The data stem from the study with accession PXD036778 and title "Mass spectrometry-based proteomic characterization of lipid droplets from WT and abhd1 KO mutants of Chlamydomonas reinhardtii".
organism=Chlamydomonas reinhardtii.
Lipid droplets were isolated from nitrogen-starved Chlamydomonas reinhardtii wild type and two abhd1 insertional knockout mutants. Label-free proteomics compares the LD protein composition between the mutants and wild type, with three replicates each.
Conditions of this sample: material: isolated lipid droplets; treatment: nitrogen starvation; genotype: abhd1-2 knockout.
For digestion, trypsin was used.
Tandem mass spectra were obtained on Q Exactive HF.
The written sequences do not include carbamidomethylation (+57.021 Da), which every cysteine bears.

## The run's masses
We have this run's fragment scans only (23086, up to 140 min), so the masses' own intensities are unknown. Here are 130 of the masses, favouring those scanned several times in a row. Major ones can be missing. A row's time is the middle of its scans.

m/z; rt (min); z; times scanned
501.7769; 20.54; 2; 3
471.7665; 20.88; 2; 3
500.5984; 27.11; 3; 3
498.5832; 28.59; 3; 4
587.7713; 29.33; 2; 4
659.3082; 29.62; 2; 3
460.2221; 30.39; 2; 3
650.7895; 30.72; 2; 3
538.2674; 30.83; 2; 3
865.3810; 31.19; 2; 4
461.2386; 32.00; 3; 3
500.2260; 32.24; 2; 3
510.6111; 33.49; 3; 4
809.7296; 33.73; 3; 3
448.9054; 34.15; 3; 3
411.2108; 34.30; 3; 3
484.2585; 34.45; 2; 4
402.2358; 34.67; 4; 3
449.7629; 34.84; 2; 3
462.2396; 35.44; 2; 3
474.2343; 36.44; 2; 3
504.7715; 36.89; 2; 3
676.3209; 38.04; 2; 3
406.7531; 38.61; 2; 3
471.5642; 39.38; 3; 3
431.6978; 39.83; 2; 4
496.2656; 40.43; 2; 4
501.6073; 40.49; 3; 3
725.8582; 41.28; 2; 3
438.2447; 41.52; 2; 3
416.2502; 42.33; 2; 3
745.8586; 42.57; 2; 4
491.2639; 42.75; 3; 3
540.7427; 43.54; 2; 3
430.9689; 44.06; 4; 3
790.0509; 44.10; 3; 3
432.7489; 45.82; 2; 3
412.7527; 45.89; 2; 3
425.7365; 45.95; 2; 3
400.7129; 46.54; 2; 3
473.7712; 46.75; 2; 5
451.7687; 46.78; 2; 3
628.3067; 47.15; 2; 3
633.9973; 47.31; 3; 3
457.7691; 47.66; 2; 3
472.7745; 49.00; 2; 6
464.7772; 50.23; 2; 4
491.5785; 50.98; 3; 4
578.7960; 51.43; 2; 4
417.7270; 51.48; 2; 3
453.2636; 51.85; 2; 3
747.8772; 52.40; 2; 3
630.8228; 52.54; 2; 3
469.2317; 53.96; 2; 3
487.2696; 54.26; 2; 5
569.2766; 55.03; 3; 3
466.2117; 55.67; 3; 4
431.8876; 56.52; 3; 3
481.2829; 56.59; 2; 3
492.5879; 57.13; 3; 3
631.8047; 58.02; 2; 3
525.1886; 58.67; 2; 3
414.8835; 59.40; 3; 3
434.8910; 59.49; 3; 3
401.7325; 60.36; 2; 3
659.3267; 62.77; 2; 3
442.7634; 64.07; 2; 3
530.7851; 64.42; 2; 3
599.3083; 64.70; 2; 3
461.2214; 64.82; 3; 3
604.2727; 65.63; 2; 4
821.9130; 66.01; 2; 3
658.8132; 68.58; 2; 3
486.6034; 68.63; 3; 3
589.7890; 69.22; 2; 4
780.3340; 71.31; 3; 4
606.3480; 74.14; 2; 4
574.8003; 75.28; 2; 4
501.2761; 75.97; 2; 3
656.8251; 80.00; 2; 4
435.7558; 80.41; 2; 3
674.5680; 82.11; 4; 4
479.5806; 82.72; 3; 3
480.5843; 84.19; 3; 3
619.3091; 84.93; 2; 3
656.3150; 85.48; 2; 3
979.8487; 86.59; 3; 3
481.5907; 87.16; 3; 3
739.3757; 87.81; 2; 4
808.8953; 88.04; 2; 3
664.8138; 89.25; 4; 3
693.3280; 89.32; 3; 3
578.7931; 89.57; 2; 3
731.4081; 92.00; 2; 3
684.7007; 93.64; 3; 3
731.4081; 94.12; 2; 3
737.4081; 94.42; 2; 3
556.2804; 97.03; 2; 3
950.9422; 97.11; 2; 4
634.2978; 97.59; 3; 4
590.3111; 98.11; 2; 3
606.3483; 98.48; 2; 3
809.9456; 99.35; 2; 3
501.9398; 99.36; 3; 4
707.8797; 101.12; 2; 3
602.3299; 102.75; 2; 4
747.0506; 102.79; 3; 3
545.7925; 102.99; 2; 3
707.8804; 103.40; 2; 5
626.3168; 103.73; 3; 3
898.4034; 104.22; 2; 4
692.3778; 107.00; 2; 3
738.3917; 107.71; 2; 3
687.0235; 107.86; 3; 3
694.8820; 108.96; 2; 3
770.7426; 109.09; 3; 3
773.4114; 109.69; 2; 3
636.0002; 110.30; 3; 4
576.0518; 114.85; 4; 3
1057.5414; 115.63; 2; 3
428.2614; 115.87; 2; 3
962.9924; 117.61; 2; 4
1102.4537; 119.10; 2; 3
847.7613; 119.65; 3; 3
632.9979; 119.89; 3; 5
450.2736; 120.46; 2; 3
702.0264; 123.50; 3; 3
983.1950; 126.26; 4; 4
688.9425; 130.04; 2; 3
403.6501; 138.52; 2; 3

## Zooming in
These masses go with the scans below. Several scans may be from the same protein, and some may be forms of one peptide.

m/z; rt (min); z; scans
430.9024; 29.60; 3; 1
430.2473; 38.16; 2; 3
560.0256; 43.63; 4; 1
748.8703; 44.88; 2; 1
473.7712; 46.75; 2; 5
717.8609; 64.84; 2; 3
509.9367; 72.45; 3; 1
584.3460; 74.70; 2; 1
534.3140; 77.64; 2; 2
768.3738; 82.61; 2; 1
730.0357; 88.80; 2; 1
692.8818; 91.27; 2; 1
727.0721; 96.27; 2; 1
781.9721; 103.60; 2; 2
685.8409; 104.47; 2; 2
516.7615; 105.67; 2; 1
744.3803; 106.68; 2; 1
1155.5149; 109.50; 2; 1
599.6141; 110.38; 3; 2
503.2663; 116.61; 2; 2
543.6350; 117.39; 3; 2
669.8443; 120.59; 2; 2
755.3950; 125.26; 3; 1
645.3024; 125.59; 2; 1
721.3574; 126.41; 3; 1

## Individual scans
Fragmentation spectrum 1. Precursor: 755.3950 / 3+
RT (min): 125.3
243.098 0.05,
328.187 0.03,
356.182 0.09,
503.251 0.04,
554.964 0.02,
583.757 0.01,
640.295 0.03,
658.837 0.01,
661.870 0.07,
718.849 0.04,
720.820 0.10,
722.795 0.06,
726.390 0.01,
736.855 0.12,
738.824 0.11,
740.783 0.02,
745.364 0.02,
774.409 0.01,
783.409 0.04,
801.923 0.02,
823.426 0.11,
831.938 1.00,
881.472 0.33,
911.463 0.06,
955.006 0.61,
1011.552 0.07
First choice: [Acetyl]-AEIFVPNEAALRHNLAEATR - probable, 90%
From: Uncharacterized protein (CHLRE_18g749397v5, A0A2K3CNJ8)
What each peak is:
ion	m/z
y15 2+	831.938
y17 2+	955.006
y16 2+	881.472
y15-NH3 2+	823.426
b3	356.182
y12 2+	661.870
y18 2+	1011.552
y8	911.463
b2	243.098
y14 2+	783.409
b4	503.251
a3	328.187
y7	774.409
y13 2+	726.390

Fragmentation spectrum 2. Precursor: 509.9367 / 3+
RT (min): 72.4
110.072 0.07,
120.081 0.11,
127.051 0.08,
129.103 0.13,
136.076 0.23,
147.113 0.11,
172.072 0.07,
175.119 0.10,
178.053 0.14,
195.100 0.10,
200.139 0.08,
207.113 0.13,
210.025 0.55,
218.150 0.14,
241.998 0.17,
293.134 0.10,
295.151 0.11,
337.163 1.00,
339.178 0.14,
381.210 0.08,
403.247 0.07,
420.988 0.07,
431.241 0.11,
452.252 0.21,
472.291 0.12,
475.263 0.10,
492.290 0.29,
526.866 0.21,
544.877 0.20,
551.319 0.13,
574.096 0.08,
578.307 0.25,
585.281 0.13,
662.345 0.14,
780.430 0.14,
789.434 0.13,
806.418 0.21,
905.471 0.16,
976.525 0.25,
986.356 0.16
First choice: GNPPHVFVEVAYAK - probable, 90%
From: Uncharacterized protein (CHLRE_18g749397v5, A0A2K3CNJ8)
What each peak is:
ion	m/z
int PPHVF	578.307
imm Y	136.076
y4	452.252
y6-H2O	662.345
y2	218.150
y1-H2O	129.103
y5	551.319
b6-NH3	585.281
imm F	120.081
int PPHV	431.241
y1	147.113
y3	381.210
y2-H2O	200.139
imm H	110.072
b2	172.072

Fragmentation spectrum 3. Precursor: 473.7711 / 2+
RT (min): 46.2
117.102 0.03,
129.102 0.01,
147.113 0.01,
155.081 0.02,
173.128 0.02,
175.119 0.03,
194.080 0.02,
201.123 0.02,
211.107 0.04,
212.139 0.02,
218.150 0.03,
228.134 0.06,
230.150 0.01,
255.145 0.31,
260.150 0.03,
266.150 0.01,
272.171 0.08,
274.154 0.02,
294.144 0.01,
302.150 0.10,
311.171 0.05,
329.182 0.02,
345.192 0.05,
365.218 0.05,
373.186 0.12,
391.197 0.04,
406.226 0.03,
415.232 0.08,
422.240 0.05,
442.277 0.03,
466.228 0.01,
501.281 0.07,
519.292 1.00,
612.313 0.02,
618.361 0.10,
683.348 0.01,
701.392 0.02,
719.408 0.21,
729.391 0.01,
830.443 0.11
First choice: VQTVPGFAK - confident, 99%
From: CR057 protein (CHLRE_03g172300v5, Q84X74)
What each peak is:
ion	m/z
y5	519.292
y7	719.408
int PGFA	373.186
y8-NH3	830.443
y6	618.361
int PGF	302.150
y8-H2O 2+	415.232
b2	228.134
y4	422.240
b3-H2O	311.171
y3	365.218
b2-NH3	211.107
y2	218.150
y5 2+	260.150
b3	329.182
y7-H2O	701.392
int PG	155.081
y2-NH3	201.123
b7	729.391
y1	147.113
y1-H2O	129.102

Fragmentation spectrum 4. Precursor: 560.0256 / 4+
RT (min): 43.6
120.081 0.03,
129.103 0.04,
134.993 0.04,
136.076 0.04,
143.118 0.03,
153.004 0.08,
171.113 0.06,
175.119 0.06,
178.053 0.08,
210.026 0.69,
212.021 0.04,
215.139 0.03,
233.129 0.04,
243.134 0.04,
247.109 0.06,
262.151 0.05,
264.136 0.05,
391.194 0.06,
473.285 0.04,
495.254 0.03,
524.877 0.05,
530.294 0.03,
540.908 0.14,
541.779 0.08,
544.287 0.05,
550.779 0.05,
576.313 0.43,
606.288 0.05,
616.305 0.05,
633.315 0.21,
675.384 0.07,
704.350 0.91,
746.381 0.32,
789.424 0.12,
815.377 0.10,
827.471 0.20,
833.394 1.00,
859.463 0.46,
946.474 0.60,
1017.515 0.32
First choice: QYIQDASGHQTFANVGKESR selected as M+1 - probable, 90%
From: Uncharacterized protein (CHLRE_03g206750v5, A0A2K3DYY4)
What each peak is:
ion	m/z
y5	576.313
y7	789.424
y6	675.384
y3	391.194
y1	175.119
y2	262.151
a2	264.136
imm Y	136.076
imm F	120.081

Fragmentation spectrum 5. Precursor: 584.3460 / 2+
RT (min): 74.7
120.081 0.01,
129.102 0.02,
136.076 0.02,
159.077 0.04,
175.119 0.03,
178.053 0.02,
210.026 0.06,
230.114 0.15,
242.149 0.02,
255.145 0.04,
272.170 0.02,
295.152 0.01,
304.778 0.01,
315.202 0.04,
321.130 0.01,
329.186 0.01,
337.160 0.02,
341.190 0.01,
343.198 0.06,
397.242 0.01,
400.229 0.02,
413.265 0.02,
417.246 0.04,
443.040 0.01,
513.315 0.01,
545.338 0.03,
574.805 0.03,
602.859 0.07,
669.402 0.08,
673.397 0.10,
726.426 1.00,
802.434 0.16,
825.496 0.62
First choice: TGALVGGVLGAPR - confident, 99%
From: Uncharacterized protein (CHLRE_12g532100v5, A0A2K3D4W3)
What each peak is:
ion	m/z
y8	726.426
b3	230.114
y7	669.402
b4	343.198
a4	315.202
b2	159.077
y2-NH3	255.145
y1	175.119
y2	272.170
y4	400.229
int GAL	242.149
y5	513.315

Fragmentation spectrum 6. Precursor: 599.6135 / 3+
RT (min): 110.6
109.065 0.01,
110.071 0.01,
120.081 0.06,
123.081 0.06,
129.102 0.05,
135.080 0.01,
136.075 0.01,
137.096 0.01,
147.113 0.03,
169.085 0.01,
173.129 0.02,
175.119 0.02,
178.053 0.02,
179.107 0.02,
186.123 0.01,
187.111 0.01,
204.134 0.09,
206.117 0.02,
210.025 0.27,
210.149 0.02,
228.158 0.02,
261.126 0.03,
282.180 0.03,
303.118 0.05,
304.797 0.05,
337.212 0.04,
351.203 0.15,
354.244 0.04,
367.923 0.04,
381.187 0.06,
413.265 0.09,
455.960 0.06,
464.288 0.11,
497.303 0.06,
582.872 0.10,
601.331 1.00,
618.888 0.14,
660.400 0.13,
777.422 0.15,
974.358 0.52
First choice: NSNHGSFDDVM[Oxidation]LLFGK - probable, 90%
From: 1-alkyl-2-acetylglycerophosphocholine esterase (CHLRE_12g505400v5, A0A2K3D2Z9)
What each peak is:
ion	m/z
b9	974.358
y3	351.203
y4	464.288
y2	204.134
imm F	120.081
y1-H2O	129.102
y1	147.113
y2-NH3	187.111
imm H	110.071
y2-H2O	186.123

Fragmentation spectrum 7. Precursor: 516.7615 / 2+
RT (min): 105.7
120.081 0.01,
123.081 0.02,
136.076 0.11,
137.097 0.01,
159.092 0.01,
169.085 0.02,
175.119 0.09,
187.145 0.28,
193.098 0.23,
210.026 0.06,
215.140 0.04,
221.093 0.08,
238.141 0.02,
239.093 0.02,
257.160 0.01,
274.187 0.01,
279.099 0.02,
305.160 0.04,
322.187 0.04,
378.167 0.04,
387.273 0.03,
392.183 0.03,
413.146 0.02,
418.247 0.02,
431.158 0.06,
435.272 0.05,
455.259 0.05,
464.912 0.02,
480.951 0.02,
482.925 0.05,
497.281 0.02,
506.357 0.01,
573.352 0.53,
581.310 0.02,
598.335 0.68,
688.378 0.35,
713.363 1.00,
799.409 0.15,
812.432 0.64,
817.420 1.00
First choice: GYVDYLFR - confident, 99%
From: 1-alkyl-2-acetylglycerophosphocholine esterase (CHLRE_12g505400v5, A0A2K3D2Z9)
What each peak is:
ion	m/z
y5	713.363
y4	598.335
y6	812.432
a2	193.098
imm Y	136.076
y1	175.119
b2	221.093
y3	435.272
y2-NH3	305.160
int YVD	378.167
y2	322.187
int DYL	392.183
int DY	279.099
y3-NH3	418.247
y4-NH3	581.310
imm F	120.081
Likely also present: TLEDWLVR, charge 2, m/z 516.28; its peaks: b2 215.140, y2 274.187, y3 387.273, y4 573.352, y5 688.378, y6 817.420

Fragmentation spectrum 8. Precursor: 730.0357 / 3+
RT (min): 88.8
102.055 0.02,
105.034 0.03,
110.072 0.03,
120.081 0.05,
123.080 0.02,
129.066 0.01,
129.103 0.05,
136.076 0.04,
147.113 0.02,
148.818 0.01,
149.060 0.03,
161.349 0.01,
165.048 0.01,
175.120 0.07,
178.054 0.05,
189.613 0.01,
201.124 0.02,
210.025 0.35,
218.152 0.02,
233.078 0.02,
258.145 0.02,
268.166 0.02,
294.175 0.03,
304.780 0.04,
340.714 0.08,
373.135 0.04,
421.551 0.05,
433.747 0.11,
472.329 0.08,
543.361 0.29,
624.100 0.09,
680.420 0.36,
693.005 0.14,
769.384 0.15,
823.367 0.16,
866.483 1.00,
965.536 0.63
First choice: AGEDQAFRNSFVGEHAAILR - probable, 90%
From: 1-alkyl-2-acetylglycerophosphocholine esterase (CHLRE_12g505400v5, A0A2K3D2Z9)
What each peak is:
ion	m/z
y8	866.483
y9	965.536
y6	680.420
y5	543.361
b15 2+	823.367
y8 2+	433.747
y4	472.329
y6 2+	340.714
y1	175.120
imm F	120.081
b4	373.135
imm H	110.072
imm E	102.055
b2	129.066

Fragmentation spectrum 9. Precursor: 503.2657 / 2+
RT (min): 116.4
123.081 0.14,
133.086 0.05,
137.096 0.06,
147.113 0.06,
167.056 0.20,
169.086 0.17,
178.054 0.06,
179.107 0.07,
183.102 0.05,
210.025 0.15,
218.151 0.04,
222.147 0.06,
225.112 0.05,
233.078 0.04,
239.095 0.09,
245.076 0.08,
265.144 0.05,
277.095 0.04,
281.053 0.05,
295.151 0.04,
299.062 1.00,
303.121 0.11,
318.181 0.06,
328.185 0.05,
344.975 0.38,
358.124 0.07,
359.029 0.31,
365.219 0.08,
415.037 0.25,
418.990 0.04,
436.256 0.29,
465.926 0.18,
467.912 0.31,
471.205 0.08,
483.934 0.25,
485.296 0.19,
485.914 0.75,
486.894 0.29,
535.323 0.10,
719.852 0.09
First choice: [Acetyl]-AEDLVAFAK - probable, 90%
From: Uncharacterized protein (CHLRE_17g696350v5, A8IQZ0)
What each peak is:
ion	m/z
y4	436.256
y5	535.323
b4	471.205
y3	365.219
b3	358.124
y1	147.113
y2	218.151

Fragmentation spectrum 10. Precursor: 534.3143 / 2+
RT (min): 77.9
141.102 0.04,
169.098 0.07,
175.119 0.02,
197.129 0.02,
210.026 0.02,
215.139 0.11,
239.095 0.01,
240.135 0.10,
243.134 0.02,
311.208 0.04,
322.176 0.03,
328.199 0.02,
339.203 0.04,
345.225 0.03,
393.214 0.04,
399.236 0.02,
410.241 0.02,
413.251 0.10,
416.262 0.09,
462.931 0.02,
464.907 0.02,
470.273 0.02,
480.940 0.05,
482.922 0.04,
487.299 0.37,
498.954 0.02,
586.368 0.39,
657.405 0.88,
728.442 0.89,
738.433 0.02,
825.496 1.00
First choice: ELPAAVAAGLR - confident, 99%
From: 1-alkyl-2-acetylglycerophosphocholine esterase (CHLRE_12g505400v5, A0A2K3D2Z9)
What each peak is:
ion	m/z
y9	825.496
y8	728.442
y7	657.405
y6	586.368
y5	487.299
a2	215.139
int PAA	240.135
y9 2+	413.251
y4	416.262
int PA	169.098
int PA-CO	141.102
b4-H2O	393.214
int PAAV	339.203
b3-H2O	322.176
y3	345.225
y1	175.119
int PAAVA	410.241
y5-NH3	470.273
y3-NH3	328.199
y4-NH3	399.236
b2	243.134

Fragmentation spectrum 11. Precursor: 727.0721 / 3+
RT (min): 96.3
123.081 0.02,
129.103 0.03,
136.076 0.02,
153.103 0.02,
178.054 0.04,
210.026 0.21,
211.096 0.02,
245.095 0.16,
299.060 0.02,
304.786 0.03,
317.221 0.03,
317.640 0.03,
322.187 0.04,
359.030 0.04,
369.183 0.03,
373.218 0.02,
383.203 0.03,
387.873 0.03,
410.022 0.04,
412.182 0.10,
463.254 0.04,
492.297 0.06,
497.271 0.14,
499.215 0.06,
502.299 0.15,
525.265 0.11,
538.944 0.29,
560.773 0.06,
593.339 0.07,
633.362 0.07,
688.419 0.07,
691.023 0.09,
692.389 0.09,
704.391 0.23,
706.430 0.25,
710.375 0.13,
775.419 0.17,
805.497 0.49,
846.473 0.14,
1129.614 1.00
First choice: LAHAVTLVPM[Oxidation]PSVAAAGLAASSK selected as M+1 - confident, 98%
From: Uncharacterized protein (CHLRE_17g696350v5, A8IQZ0)
What each peak is:
ion	m/z
y13	1129.614
b8	805.497
b7	706.430
y8	704.391
y9	775.419
int PM[Oxidation]	245.095
int PSVAAA	497.271
y10	846.473
b6	593.339
y7	633.362
b7-H2O	688.419
b5	492.297
b3	322.187
y5	463.254
y1-H2O	129.103

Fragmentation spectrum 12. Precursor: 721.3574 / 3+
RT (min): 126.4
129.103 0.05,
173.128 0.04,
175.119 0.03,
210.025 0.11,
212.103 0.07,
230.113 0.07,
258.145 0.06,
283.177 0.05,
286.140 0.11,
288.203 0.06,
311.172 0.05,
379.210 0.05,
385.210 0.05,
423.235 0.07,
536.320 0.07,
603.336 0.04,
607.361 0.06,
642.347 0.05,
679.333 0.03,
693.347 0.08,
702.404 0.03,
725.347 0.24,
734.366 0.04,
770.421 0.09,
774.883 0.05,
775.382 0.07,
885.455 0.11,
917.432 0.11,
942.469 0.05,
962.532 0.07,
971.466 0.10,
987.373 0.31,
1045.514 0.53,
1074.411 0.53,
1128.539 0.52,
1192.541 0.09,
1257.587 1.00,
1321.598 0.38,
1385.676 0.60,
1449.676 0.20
First choice: GATVGDIVKEM[Oxidation]GW[Dioxidation]YALFTR - probable, 90%
From: CR057 protein (CHLRE_03g172300v5, Q84X74)
What each peak is:
ion	m/z
y10-CH4SO	1257.587
y8	1045.514
y10	1321.598
y11 2+	725.347
y11	1449.676
int GDI	286.140
y7-NH3	971.466
y9	1192.541
y6	770.421
y11-CH4SO 2+	693.347
y4	536.320
y3	423.235
y12 2+ isotope	775.382
b3-H2O	212.103
b3	230.113
y5	607.361
int TVG	258.145
int VGDI	385.210
y12 2+	774.883
b4-H2O	311.172
y1	175.119

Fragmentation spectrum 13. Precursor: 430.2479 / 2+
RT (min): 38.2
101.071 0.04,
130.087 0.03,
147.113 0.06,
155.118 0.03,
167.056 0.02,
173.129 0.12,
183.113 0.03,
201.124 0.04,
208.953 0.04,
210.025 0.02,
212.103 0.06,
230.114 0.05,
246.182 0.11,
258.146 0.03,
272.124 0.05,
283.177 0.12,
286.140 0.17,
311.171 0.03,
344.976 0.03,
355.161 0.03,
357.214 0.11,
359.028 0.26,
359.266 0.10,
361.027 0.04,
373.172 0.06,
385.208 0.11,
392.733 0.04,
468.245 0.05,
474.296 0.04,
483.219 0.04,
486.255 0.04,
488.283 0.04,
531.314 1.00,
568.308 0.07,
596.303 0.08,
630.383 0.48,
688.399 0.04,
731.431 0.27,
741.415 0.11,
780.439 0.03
First choice: GATVGDIVK - confident, 99%
From: CR057 protein (CHLRE_03g172300v5, Q84X74)
What each peak is:
ion	m/z
y5	531.314
y6	630.383
y7	731.431
int GDI	286.140
int TV-CO	173.129
y2	246.182
y7-H2O 2+	357.214
int VGDI	385.208
y3	359.266
b7-H2O	596.303
y1	147.113
b3-H2O	212.103
int TVGD	373.172
int VGD	272.124
b3	230.114
y4	474.296
int TV	201.124
b6-H2O	483.219
y8-H2O 2+	392.733
a2	101.071
int TV-H2O	183.113
y1-NH3	130.087
b4-H2O	311.171
int TVG	258.146

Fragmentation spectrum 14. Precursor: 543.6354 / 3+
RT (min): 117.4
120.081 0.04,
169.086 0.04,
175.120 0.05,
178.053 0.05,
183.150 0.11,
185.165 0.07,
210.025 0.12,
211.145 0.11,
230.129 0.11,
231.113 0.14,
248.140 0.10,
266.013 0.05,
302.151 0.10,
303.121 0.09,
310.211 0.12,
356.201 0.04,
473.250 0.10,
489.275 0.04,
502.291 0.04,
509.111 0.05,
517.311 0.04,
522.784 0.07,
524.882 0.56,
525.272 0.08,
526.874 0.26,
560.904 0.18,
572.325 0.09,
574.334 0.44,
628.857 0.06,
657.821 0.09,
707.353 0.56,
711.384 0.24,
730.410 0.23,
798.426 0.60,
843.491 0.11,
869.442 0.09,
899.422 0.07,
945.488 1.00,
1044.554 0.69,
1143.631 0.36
First choice: QFPIVVFSHGLAGTR - confident, 99%
From: 1-alkyl-2-acetylglycerophosphocholine esterase (CHLRE_12g505400v5, A0A2K3D2Z9)
What each peak is:
ion	m/z
y9	945.488
y10	1044.554
y8	798.426
y6	574.334
y11	1143.631
y7	711.384
int PIV	310.211
int PI-CO	183.150
int PI	211.145
a2	248.140
y9 2+	473.250
y11 2+	572.325
y10 2+	522.784
y12 2+	628.857
y1	175.120
y7 2+	356.201
imm F	120.081
y5	517.311

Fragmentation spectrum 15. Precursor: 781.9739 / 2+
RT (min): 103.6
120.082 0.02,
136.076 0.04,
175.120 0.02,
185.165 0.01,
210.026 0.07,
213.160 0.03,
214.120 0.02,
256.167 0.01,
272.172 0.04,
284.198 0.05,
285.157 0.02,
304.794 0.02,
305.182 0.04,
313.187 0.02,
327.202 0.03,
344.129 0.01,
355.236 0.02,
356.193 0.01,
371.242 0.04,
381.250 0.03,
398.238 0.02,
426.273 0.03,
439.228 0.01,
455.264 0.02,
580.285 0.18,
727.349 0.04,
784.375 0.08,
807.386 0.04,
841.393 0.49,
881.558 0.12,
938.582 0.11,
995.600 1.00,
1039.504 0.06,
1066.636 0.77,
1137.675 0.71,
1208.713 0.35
First choice: VLAAAAAGGGGALLVVPR - confident, 99%
From: 1-alkyl-2-acetylglycerophosphocholine esterase (CHLRE_12g505400v5, A0A2K3D2Z9)
What each peak is:
ion	m/z
y11	995.600
y12	1066.636
y13	1137.675
y14	1208.713
y9	881.558
y10	938.582
b3	284.198
y2	272.172
y3	371.242
b2	213.160
b5	426.273
int LAAA	327.202
y1	175.120
b4	355.236
int AAA	214.120
int AAAA	285.157
a2	185.165
int LAA	256.167

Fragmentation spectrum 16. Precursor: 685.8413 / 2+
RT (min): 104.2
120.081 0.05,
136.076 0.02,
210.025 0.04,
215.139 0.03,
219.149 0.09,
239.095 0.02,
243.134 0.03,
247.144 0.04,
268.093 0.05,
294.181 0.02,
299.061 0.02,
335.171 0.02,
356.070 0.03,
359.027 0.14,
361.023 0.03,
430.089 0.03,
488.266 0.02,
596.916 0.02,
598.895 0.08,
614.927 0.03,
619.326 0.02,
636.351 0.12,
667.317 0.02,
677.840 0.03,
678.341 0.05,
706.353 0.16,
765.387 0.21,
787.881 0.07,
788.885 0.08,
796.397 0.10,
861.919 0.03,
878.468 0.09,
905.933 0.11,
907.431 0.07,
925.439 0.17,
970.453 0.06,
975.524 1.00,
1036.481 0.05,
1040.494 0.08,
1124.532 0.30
First choice: FVAQEGW[Dioxidation]GGLFK - unlikely, 35%
From: CR057 protein (CHLRE_03g172300v5, Q84X74), if the peptide is right
What each peak is:
ion	m/z
y10	1124.532
y8	925.439
y7	796.397
a2	219.149
y8-H2O	907.431
y9-NH3	1036.481
imm F	120.081
b2	247.144
y2	294.181

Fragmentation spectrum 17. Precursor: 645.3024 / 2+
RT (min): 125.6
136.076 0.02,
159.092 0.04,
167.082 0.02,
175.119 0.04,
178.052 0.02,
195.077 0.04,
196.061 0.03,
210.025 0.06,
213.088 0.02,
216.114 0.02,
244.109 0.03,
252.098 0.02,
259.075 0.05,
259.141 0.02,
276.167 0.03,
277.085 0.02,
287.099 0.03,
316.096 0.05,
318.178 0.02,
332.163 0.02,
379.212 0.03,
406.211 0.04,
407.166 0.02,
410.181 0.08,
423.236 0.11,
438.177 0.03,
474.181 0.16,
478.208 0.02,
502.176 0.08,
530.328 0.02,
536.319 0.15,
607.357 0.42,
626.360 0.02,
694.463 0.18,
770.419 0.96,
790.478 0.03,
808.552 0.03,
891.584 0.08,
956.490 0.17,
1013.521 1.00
Relative to scan 12, this peptide measures about 872.46 Da lighter. The peaks in common include scan 12's y1, y3, y4, y5 and y6.
First choice: EM[Oxidation]GWYALFTR - confident, 99%
From: CR057 protein (CHLRE_03g172300v5, Q84X74)
What each peak is:
ion	m/z
y8	1013.521
y6	770.419
y5	607.357
y4	536.319
y3	423.236
b4-H2O	502.176
b3-H2O	316.096
b2-H2O	259.075
y3-NH3	406.211
y1	175.119
imm W	159.092
int GW	244.109
y2	276.167
b2-CH4SO	213.088
imm Y	136.076
int GW-CO	216.114
y2-NH3	259.141
int GWYA	478.208
b2	277.085

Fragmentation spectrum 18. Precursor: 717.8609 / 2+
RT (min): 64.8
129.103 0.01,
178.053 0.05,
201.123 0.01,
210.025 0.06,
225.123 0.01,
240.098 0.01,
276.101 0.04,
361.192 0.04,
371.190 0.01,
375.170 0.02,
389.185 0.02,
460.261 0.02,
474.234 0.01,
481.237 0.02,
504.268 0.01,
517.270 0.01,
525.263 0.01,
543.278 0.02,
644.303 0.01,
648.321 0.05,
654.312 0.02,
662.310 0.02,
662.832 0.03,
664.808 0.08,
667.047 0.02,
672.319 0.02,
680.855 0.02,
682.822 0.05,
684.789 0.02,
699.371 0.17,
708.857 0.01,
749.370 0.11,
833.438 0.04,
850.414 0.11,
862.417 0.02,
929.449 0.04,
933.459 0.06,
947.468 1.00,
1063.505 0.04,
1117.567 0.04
First choice: VSMGLPTTGSVEEK - confident, 99%
From: CR057 protein (CHLRE_03g172300v5, Q84X74)
What each peak is:
ion	m/z
y9	947.468
y7	749.370
y8	850.414
y6	648.321
y9-H2O	929.449
int SMG	276.101
y11	1117.567
b4	375.170
int SMGL	389.185
int PTTGSV	543.278
parent-H2O 2+	708.857
y4	504.268
y1-H2O	129.103
y9 2+	474.234

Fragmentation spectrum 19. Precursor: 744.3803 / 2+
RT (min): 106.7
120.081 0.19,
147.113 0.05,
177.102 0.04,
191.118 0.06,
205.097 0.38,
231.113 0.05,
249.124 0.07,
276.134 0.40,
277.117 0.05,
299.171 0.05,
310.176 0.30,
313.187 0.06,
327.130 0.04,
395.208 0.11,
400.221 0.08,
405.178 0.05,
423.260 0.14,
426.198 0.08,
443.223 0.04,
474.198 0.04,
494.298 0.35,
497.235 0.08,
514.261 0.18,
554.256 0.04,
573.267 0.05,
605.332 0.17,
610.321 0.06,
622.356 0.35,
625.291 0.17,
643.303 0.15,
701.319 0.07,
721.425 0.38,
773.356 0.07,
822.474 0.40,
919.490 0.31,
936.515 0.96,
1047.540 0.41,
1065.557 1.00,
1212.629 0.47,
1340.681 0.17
First choice: FGAFENTVQAIYK - confident, 99%
From: CR057 protein (CHLRE_03g172300v5, Q84X74)
What each peak is:
ion	m/z
y9	1065.557
y8	936.515
y10	1212.629
y9-H2O	1047.540
y7	822.474
b3	276.134
b2	205.097
y6	721.425
y4	494.298
y5	622.356
y8-NH3	919.490
y2	310.176
imm F	120.081
y12	1340.681
y5-NH3	605.332
y3	423.260
int TVQA	400.221
int FE-CO	249.124
int QAI	313.187
int GAFE	405.178
y1	147.113
int FE	277.117
int VQA	299.171
a2	177.102
int NTVQ	443.223

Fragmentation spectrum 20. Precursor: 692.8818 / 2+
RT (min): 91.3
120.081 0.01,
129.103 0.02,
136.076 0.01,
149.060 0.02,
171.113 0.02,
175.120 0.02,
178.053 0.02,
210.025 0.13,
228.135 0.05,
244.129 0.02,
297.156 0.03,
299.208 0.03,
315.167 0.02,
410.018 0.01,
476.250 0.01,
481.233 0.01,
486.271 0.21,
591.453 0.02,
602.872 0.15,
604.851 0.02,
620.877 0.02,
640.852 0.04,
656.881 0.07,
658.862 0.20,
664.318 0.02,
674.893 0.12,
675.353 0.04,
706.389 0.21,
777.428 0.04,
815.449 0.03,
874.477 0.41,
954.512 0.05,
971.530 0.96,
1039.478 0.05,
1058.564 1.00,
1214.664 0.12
First choice: VAGVSPPAPSLFSR - confident, 99%
From: Uncharacterized protein (CHLRE_12g532100v5, A0A2K3D4W3)
What each peak is:
ion	m/z
y10	1058.564
y9	971.530
y8	874.477
y6	706.389
y9 2+	486.271
y12	1214.664
b3	228.135
y9-NH3	954.512
y7	777.428
int AGVS	315.167
y1	175.120
int GVS	244.129
b2	171.113
imm F	120.081

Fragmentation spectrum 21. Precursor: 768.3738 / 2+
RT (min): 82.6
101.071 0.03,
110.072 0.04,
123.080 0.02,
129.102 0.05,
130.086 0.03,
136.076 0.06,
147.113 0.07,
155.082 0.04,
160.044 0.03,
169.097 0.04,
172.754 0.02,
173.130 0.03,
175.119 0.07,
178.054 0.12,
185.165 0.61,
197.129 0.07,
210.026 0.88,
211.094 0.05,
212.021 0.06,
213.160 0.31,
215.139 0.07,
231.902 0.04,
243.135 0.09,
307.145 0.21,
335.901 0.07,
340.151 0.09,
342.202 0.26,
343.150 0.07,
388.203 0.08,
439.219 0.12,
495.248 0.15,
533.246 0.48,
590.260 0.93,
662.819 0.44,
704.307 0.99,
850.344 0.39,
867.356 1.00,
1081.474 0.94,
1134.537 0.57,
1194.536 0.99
First choice: VIELDVYNGPECK - confident, 99%
From: Phosphoinositide phospholipase C (plc, I6PEB9)
What each peak is:
ion	m/z
y7	867.356
y10	1194.536
y6	704.307
y9	1081.474
y5	590.260
a2	185.165
y4	533.246
y7-NH3	850.344
b2	213.160
b3	342.202
y2	307.145
int IE	243.135
int IE-CO	215.139
y1	147.113
imm Y	136.076
y1-H2O	129.102
int GP	155.082
y1-NH3	130.086

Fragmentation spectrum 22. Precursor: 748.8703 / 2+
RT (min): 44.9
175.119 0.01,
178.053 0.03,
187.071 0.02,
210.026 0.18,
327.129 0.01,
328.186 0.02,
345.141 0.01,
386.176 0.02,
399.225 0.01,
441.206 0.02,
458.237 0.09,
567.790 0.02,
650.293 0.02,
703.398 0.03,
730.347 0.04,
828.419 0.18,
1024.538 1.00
First choice: GTGEQPVEQLPGER - probable, 90%
From: RING-type domain-containing protein (CHLRE_03g185100v5, A0A2K3DY08)
What each peak is:
ion	m/z
y9	1024.538
y7	828.419
y4	458.237
y10-H2O 2+	567.790
y4-NH3	441.206
int GE	187.071
b4	345.141
y1	175.119
b4-H2O	327.129

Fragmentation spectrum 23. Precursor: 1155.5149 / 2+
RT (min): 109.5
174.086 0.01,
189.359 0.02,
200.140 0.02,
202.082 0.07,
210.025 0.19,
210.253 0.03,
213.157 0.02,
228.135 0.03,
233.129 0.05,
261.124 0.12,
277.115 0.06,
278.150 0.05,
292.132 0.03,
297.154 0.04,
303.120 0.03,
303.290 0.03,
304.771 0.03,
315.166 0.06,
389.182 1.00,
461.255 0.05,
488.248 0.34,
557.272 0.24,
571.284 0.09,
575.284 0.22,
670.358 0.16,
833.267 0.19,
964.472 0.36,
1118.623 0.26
First choice: no peptide assigned

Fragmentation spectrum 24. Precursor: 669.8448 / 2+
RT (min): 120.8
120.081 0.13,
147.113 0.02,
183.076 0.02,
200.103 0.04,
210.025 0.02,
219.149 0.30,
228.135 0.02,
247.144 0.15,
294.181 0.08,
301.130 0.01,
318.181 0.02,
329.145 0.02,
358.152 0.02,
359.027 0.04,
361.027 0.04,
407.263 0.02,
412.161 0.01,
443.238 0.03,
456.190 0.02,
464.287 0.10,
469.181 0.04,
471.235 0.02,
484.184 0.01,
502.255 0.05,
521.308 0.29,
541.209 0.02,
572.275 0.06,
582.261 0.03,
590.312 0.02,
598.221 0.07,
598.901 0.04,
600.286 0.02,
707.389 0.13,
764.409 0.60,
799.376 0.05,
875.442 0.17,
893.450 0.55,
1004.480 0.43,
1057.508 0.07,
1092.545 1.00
First choice: FVAQEGWGGLFK - confident, 99%
From: CR057 protein (CHLRE_03g172300v5, Q84X74)
What each peak is:
ion	m/z
y10	1092.545
y7	764.409
y8	893.450
y9-NH3	1004.480
a2	219.149
y5	521.308
y8-H2O	875.442
b2	247.144
y6	707.389
imm F	120.081
y4	464.287
y2	294.181
y9-H2O 2+	502.255
int AQ	200.103
y3	407.263
b3	318.181
int AQE	329.145
y1	147.113
int GGL	228.135
int GWGG	358.152
int GWG	301.130

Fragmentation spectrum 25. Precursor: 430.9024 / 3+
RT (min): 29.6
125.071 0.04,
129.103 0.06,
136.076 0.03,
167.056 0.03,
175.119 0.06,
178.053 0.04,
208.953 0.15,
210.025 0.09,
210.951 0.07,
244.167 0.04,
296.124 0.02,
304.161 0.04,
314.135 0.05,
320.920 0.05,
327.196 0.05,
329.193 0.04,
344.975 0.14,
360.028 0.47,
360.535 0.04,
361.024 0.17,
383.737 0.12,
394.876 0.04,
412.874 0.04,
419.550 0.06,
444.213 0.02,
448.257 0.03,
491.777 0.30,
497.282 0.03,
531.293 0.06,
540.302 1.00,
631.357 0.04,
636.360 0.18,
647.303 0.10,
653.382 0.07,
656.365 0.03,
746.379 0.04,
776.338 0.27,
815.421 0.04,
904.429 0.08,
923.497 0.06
First choice: NPPSELPARPGR - confident, 99%
From: Phosphoinositide phospholipase C (plc, I6PEB9)
What each peak is:
ion	m/z
y10 2+	540.302
y9 2+	491.777
y6-NH3	636.360
y7 2+	383.737
y6	653.382
y1	175.119
y10-H2O 2+	531.293
int PSE	314.135
y6 2+	327.196
y3	329.193
y10 3+	360.535
y8 2+	448.257
int PSE-H2O	296.124

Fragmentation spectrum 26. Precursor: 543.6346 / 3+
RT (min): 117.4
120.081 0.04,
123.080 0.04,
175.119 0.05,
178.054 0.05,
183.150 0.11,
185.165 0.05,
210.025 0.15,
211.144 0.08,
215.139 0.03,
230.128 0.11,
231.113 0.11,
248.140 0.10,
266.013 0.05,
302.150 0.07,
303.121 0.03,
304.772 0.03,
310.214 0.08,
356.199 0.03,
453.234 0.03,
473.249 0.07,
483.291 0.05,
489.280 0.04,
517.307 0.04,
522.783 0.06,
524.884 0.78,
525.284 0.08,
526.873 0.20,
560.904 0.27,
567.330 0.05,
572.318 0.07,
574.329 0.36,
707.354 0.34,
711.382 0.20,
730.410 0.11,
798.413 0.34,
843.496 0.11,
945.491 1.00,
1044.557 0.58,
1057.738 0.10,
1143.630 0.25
The same precursor as scan 14 and at about the same time. The peaks in common include that scan's y7 2+, y8, y9, y9 2+, y10, y10 2+, y11 and y11 2+.
First choice: QFPIVVFSHGLAGTR - confident, 99%
From: 1-alkyl-2-acetylglycerophosphocholine esterase (CHLRE_12g505400v5, A0A2K3D2Z9)
What each peak is:
ion	m/z
y9	945.491
y10	1044.557
y6	574.329
y8	798.413
y11	1143.630
y7	711.382
int PI-CO	183.150
a2	248.140
int PI	211.144
int PIV	310.214
y11 2+	572.318
y9 2+	473.249
y10 2+	522.783
b5-H2O	567.330
y1	175.119
imm F	120.081
y5	517.307
y7 2+	356.199

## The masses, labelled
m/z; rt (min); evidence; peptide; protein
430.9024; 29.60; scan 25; NPPSELPARPGR; plc
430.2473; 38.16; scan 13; GATVGDIVK; CR057 protein (Q84X74)
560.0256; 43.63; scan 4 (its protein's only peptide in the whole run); QYIQDASGHQTFANVGKESR selected as M+1; Uncharacterized protein (A0A2K3DYY4) (rests on one peptide)
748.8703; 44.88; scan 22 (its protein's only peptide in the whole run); GTGEQPVEQLPGER; RING-type domain-containing protein (A0A2K3DY08) (rests on one peptide)
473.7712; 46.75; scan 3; VQTVPGFAK; CR057 protein (Q84X74)
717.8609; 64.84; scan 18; VSMGLPTTGSVEEK; CR057 protein (Q84X74)
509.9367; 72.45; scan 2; GNPPHVFVEVAYAK; Uncharacterized protein (A0A2K3CNJ8)
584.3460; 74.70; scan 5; TGALVGGVLGAPR; Uncharacterized protein (A0A2K3D4W3)
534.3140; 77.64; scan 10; ELPAAVAAGLR; 1-alkyl-2-acetylglycerophosphocholine esterase (A0A2K3D2Z9)
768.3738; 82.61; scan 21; VIELDVYNGPECK; plc
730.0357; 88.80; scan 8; AGEDQAFRNSFVGEHAAILR; 1-alkyl-2-acetylglycerophosphocholine esterase (A0A2K3D2Z9)
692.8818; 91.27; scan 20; VAGVSPPAPSLFSR; Uncharacterized protein (A0A2K3D4W3)
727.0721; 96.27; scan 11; LAHAVTLVPM[Oxidation]PSVAAAGLAASSK selected as M+1; Uncharacterized protein (A8IQZ0)
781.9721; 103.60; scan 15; VLAAAAAGGGGALLVVPR; 1-alkyl-2-acetylglycerophosphocholine esterase (A0A2K3D2Z9)
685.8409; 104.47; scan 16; FVAQEGW[Dioxidation]GGLFK (only a guess); CR057 protein (Q84X74), if the peptide is right
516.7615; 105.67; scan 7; GYVDYLFR; 1-alkyl-2-acetylglycerophosphocholine esterase (A0A2K3D2Z9)
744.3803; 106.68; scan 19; FGAFENTVQAIYK; CR057 protein (Q84X74)
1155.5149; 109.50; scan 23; unknown; -
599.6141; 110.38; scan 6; NSNHGSFDDVM[Oxidation]LLFGK; 1-alkyl-2-acetylglycerophosphocholine esterase (A0A2K3D2Z9)
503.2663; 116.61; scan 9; [Acetyl]-AEDLVAFAK; Uncharacterized protein (A8IQZ0)
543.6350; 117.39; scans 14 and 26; QFPIVVFSHGLAGTR; 1-alkyl-2-acetylglycerophosphocholine esterase (A0A2K3D2Z9)
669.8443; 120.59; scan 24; FVAQEGWGGLFK; CR057 protein (Q84X74)
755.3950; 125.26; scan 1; [Acetyl]-AEIFVPNEAALRHNLAEATR; Uncharacterized protein (A0A2K3CNJ8)
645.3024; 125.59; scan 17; EM[Oxidation]GWYALFTR; CR057 protein (Q84X74)
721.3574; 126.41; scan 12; GATVGDIVKEM[Oxidation]GW[Dioxidation]YALFTR; CR057 protein (Q84X74)

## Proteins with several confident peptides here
- Scans 1 and 2: 2 peptides of Uncharacterized protein (CHLRE_18g749397v5, A0A2K3CNJ8). These scans cover residues 2-21 and 126-139 of its 304 residues.
- Scans 3, 12, 13, 17, 18, 19 and 24: 7 peptides of CR057 protein (CHLRE_03g172300v5, Q84X74). These scans cover residues 187-195, 204-215, 232-244, 293-311 and 336-349 of its 351 residues. Scan 16 may belong here too.
- Scans 5 and 20: 2 peptides of Uncharacterized protein (CHLRE_12g532100v5, A0A2K3D4W3). These scans cover residues 195-221 of its 477 residues.
- Scans 6, 7, 8, 10, 14, 15 and 26: 6 peptides of 1-alkyl-2-acetylglycerophosphocholine esterase (CHLRE_12g505400v5, A0A2K3D2Z9). These scans cover residues 57-64, 107-121, 246-256, 342-375 and 443-462 of its 495 residues.
- Scans 9 and 11: 2 peptides of Uncharacterized protein (CHLRE_17g696350v5, A8IQZ0). These scans cover residues 2-10 and 251-273 of its 348 residues.
- Scans 21 and 25: 2 peptides of Phosphoinositide phospholipase C (plc, I6PEB9). These scans cover residues 75-87 and 347-358 of its 501 residues.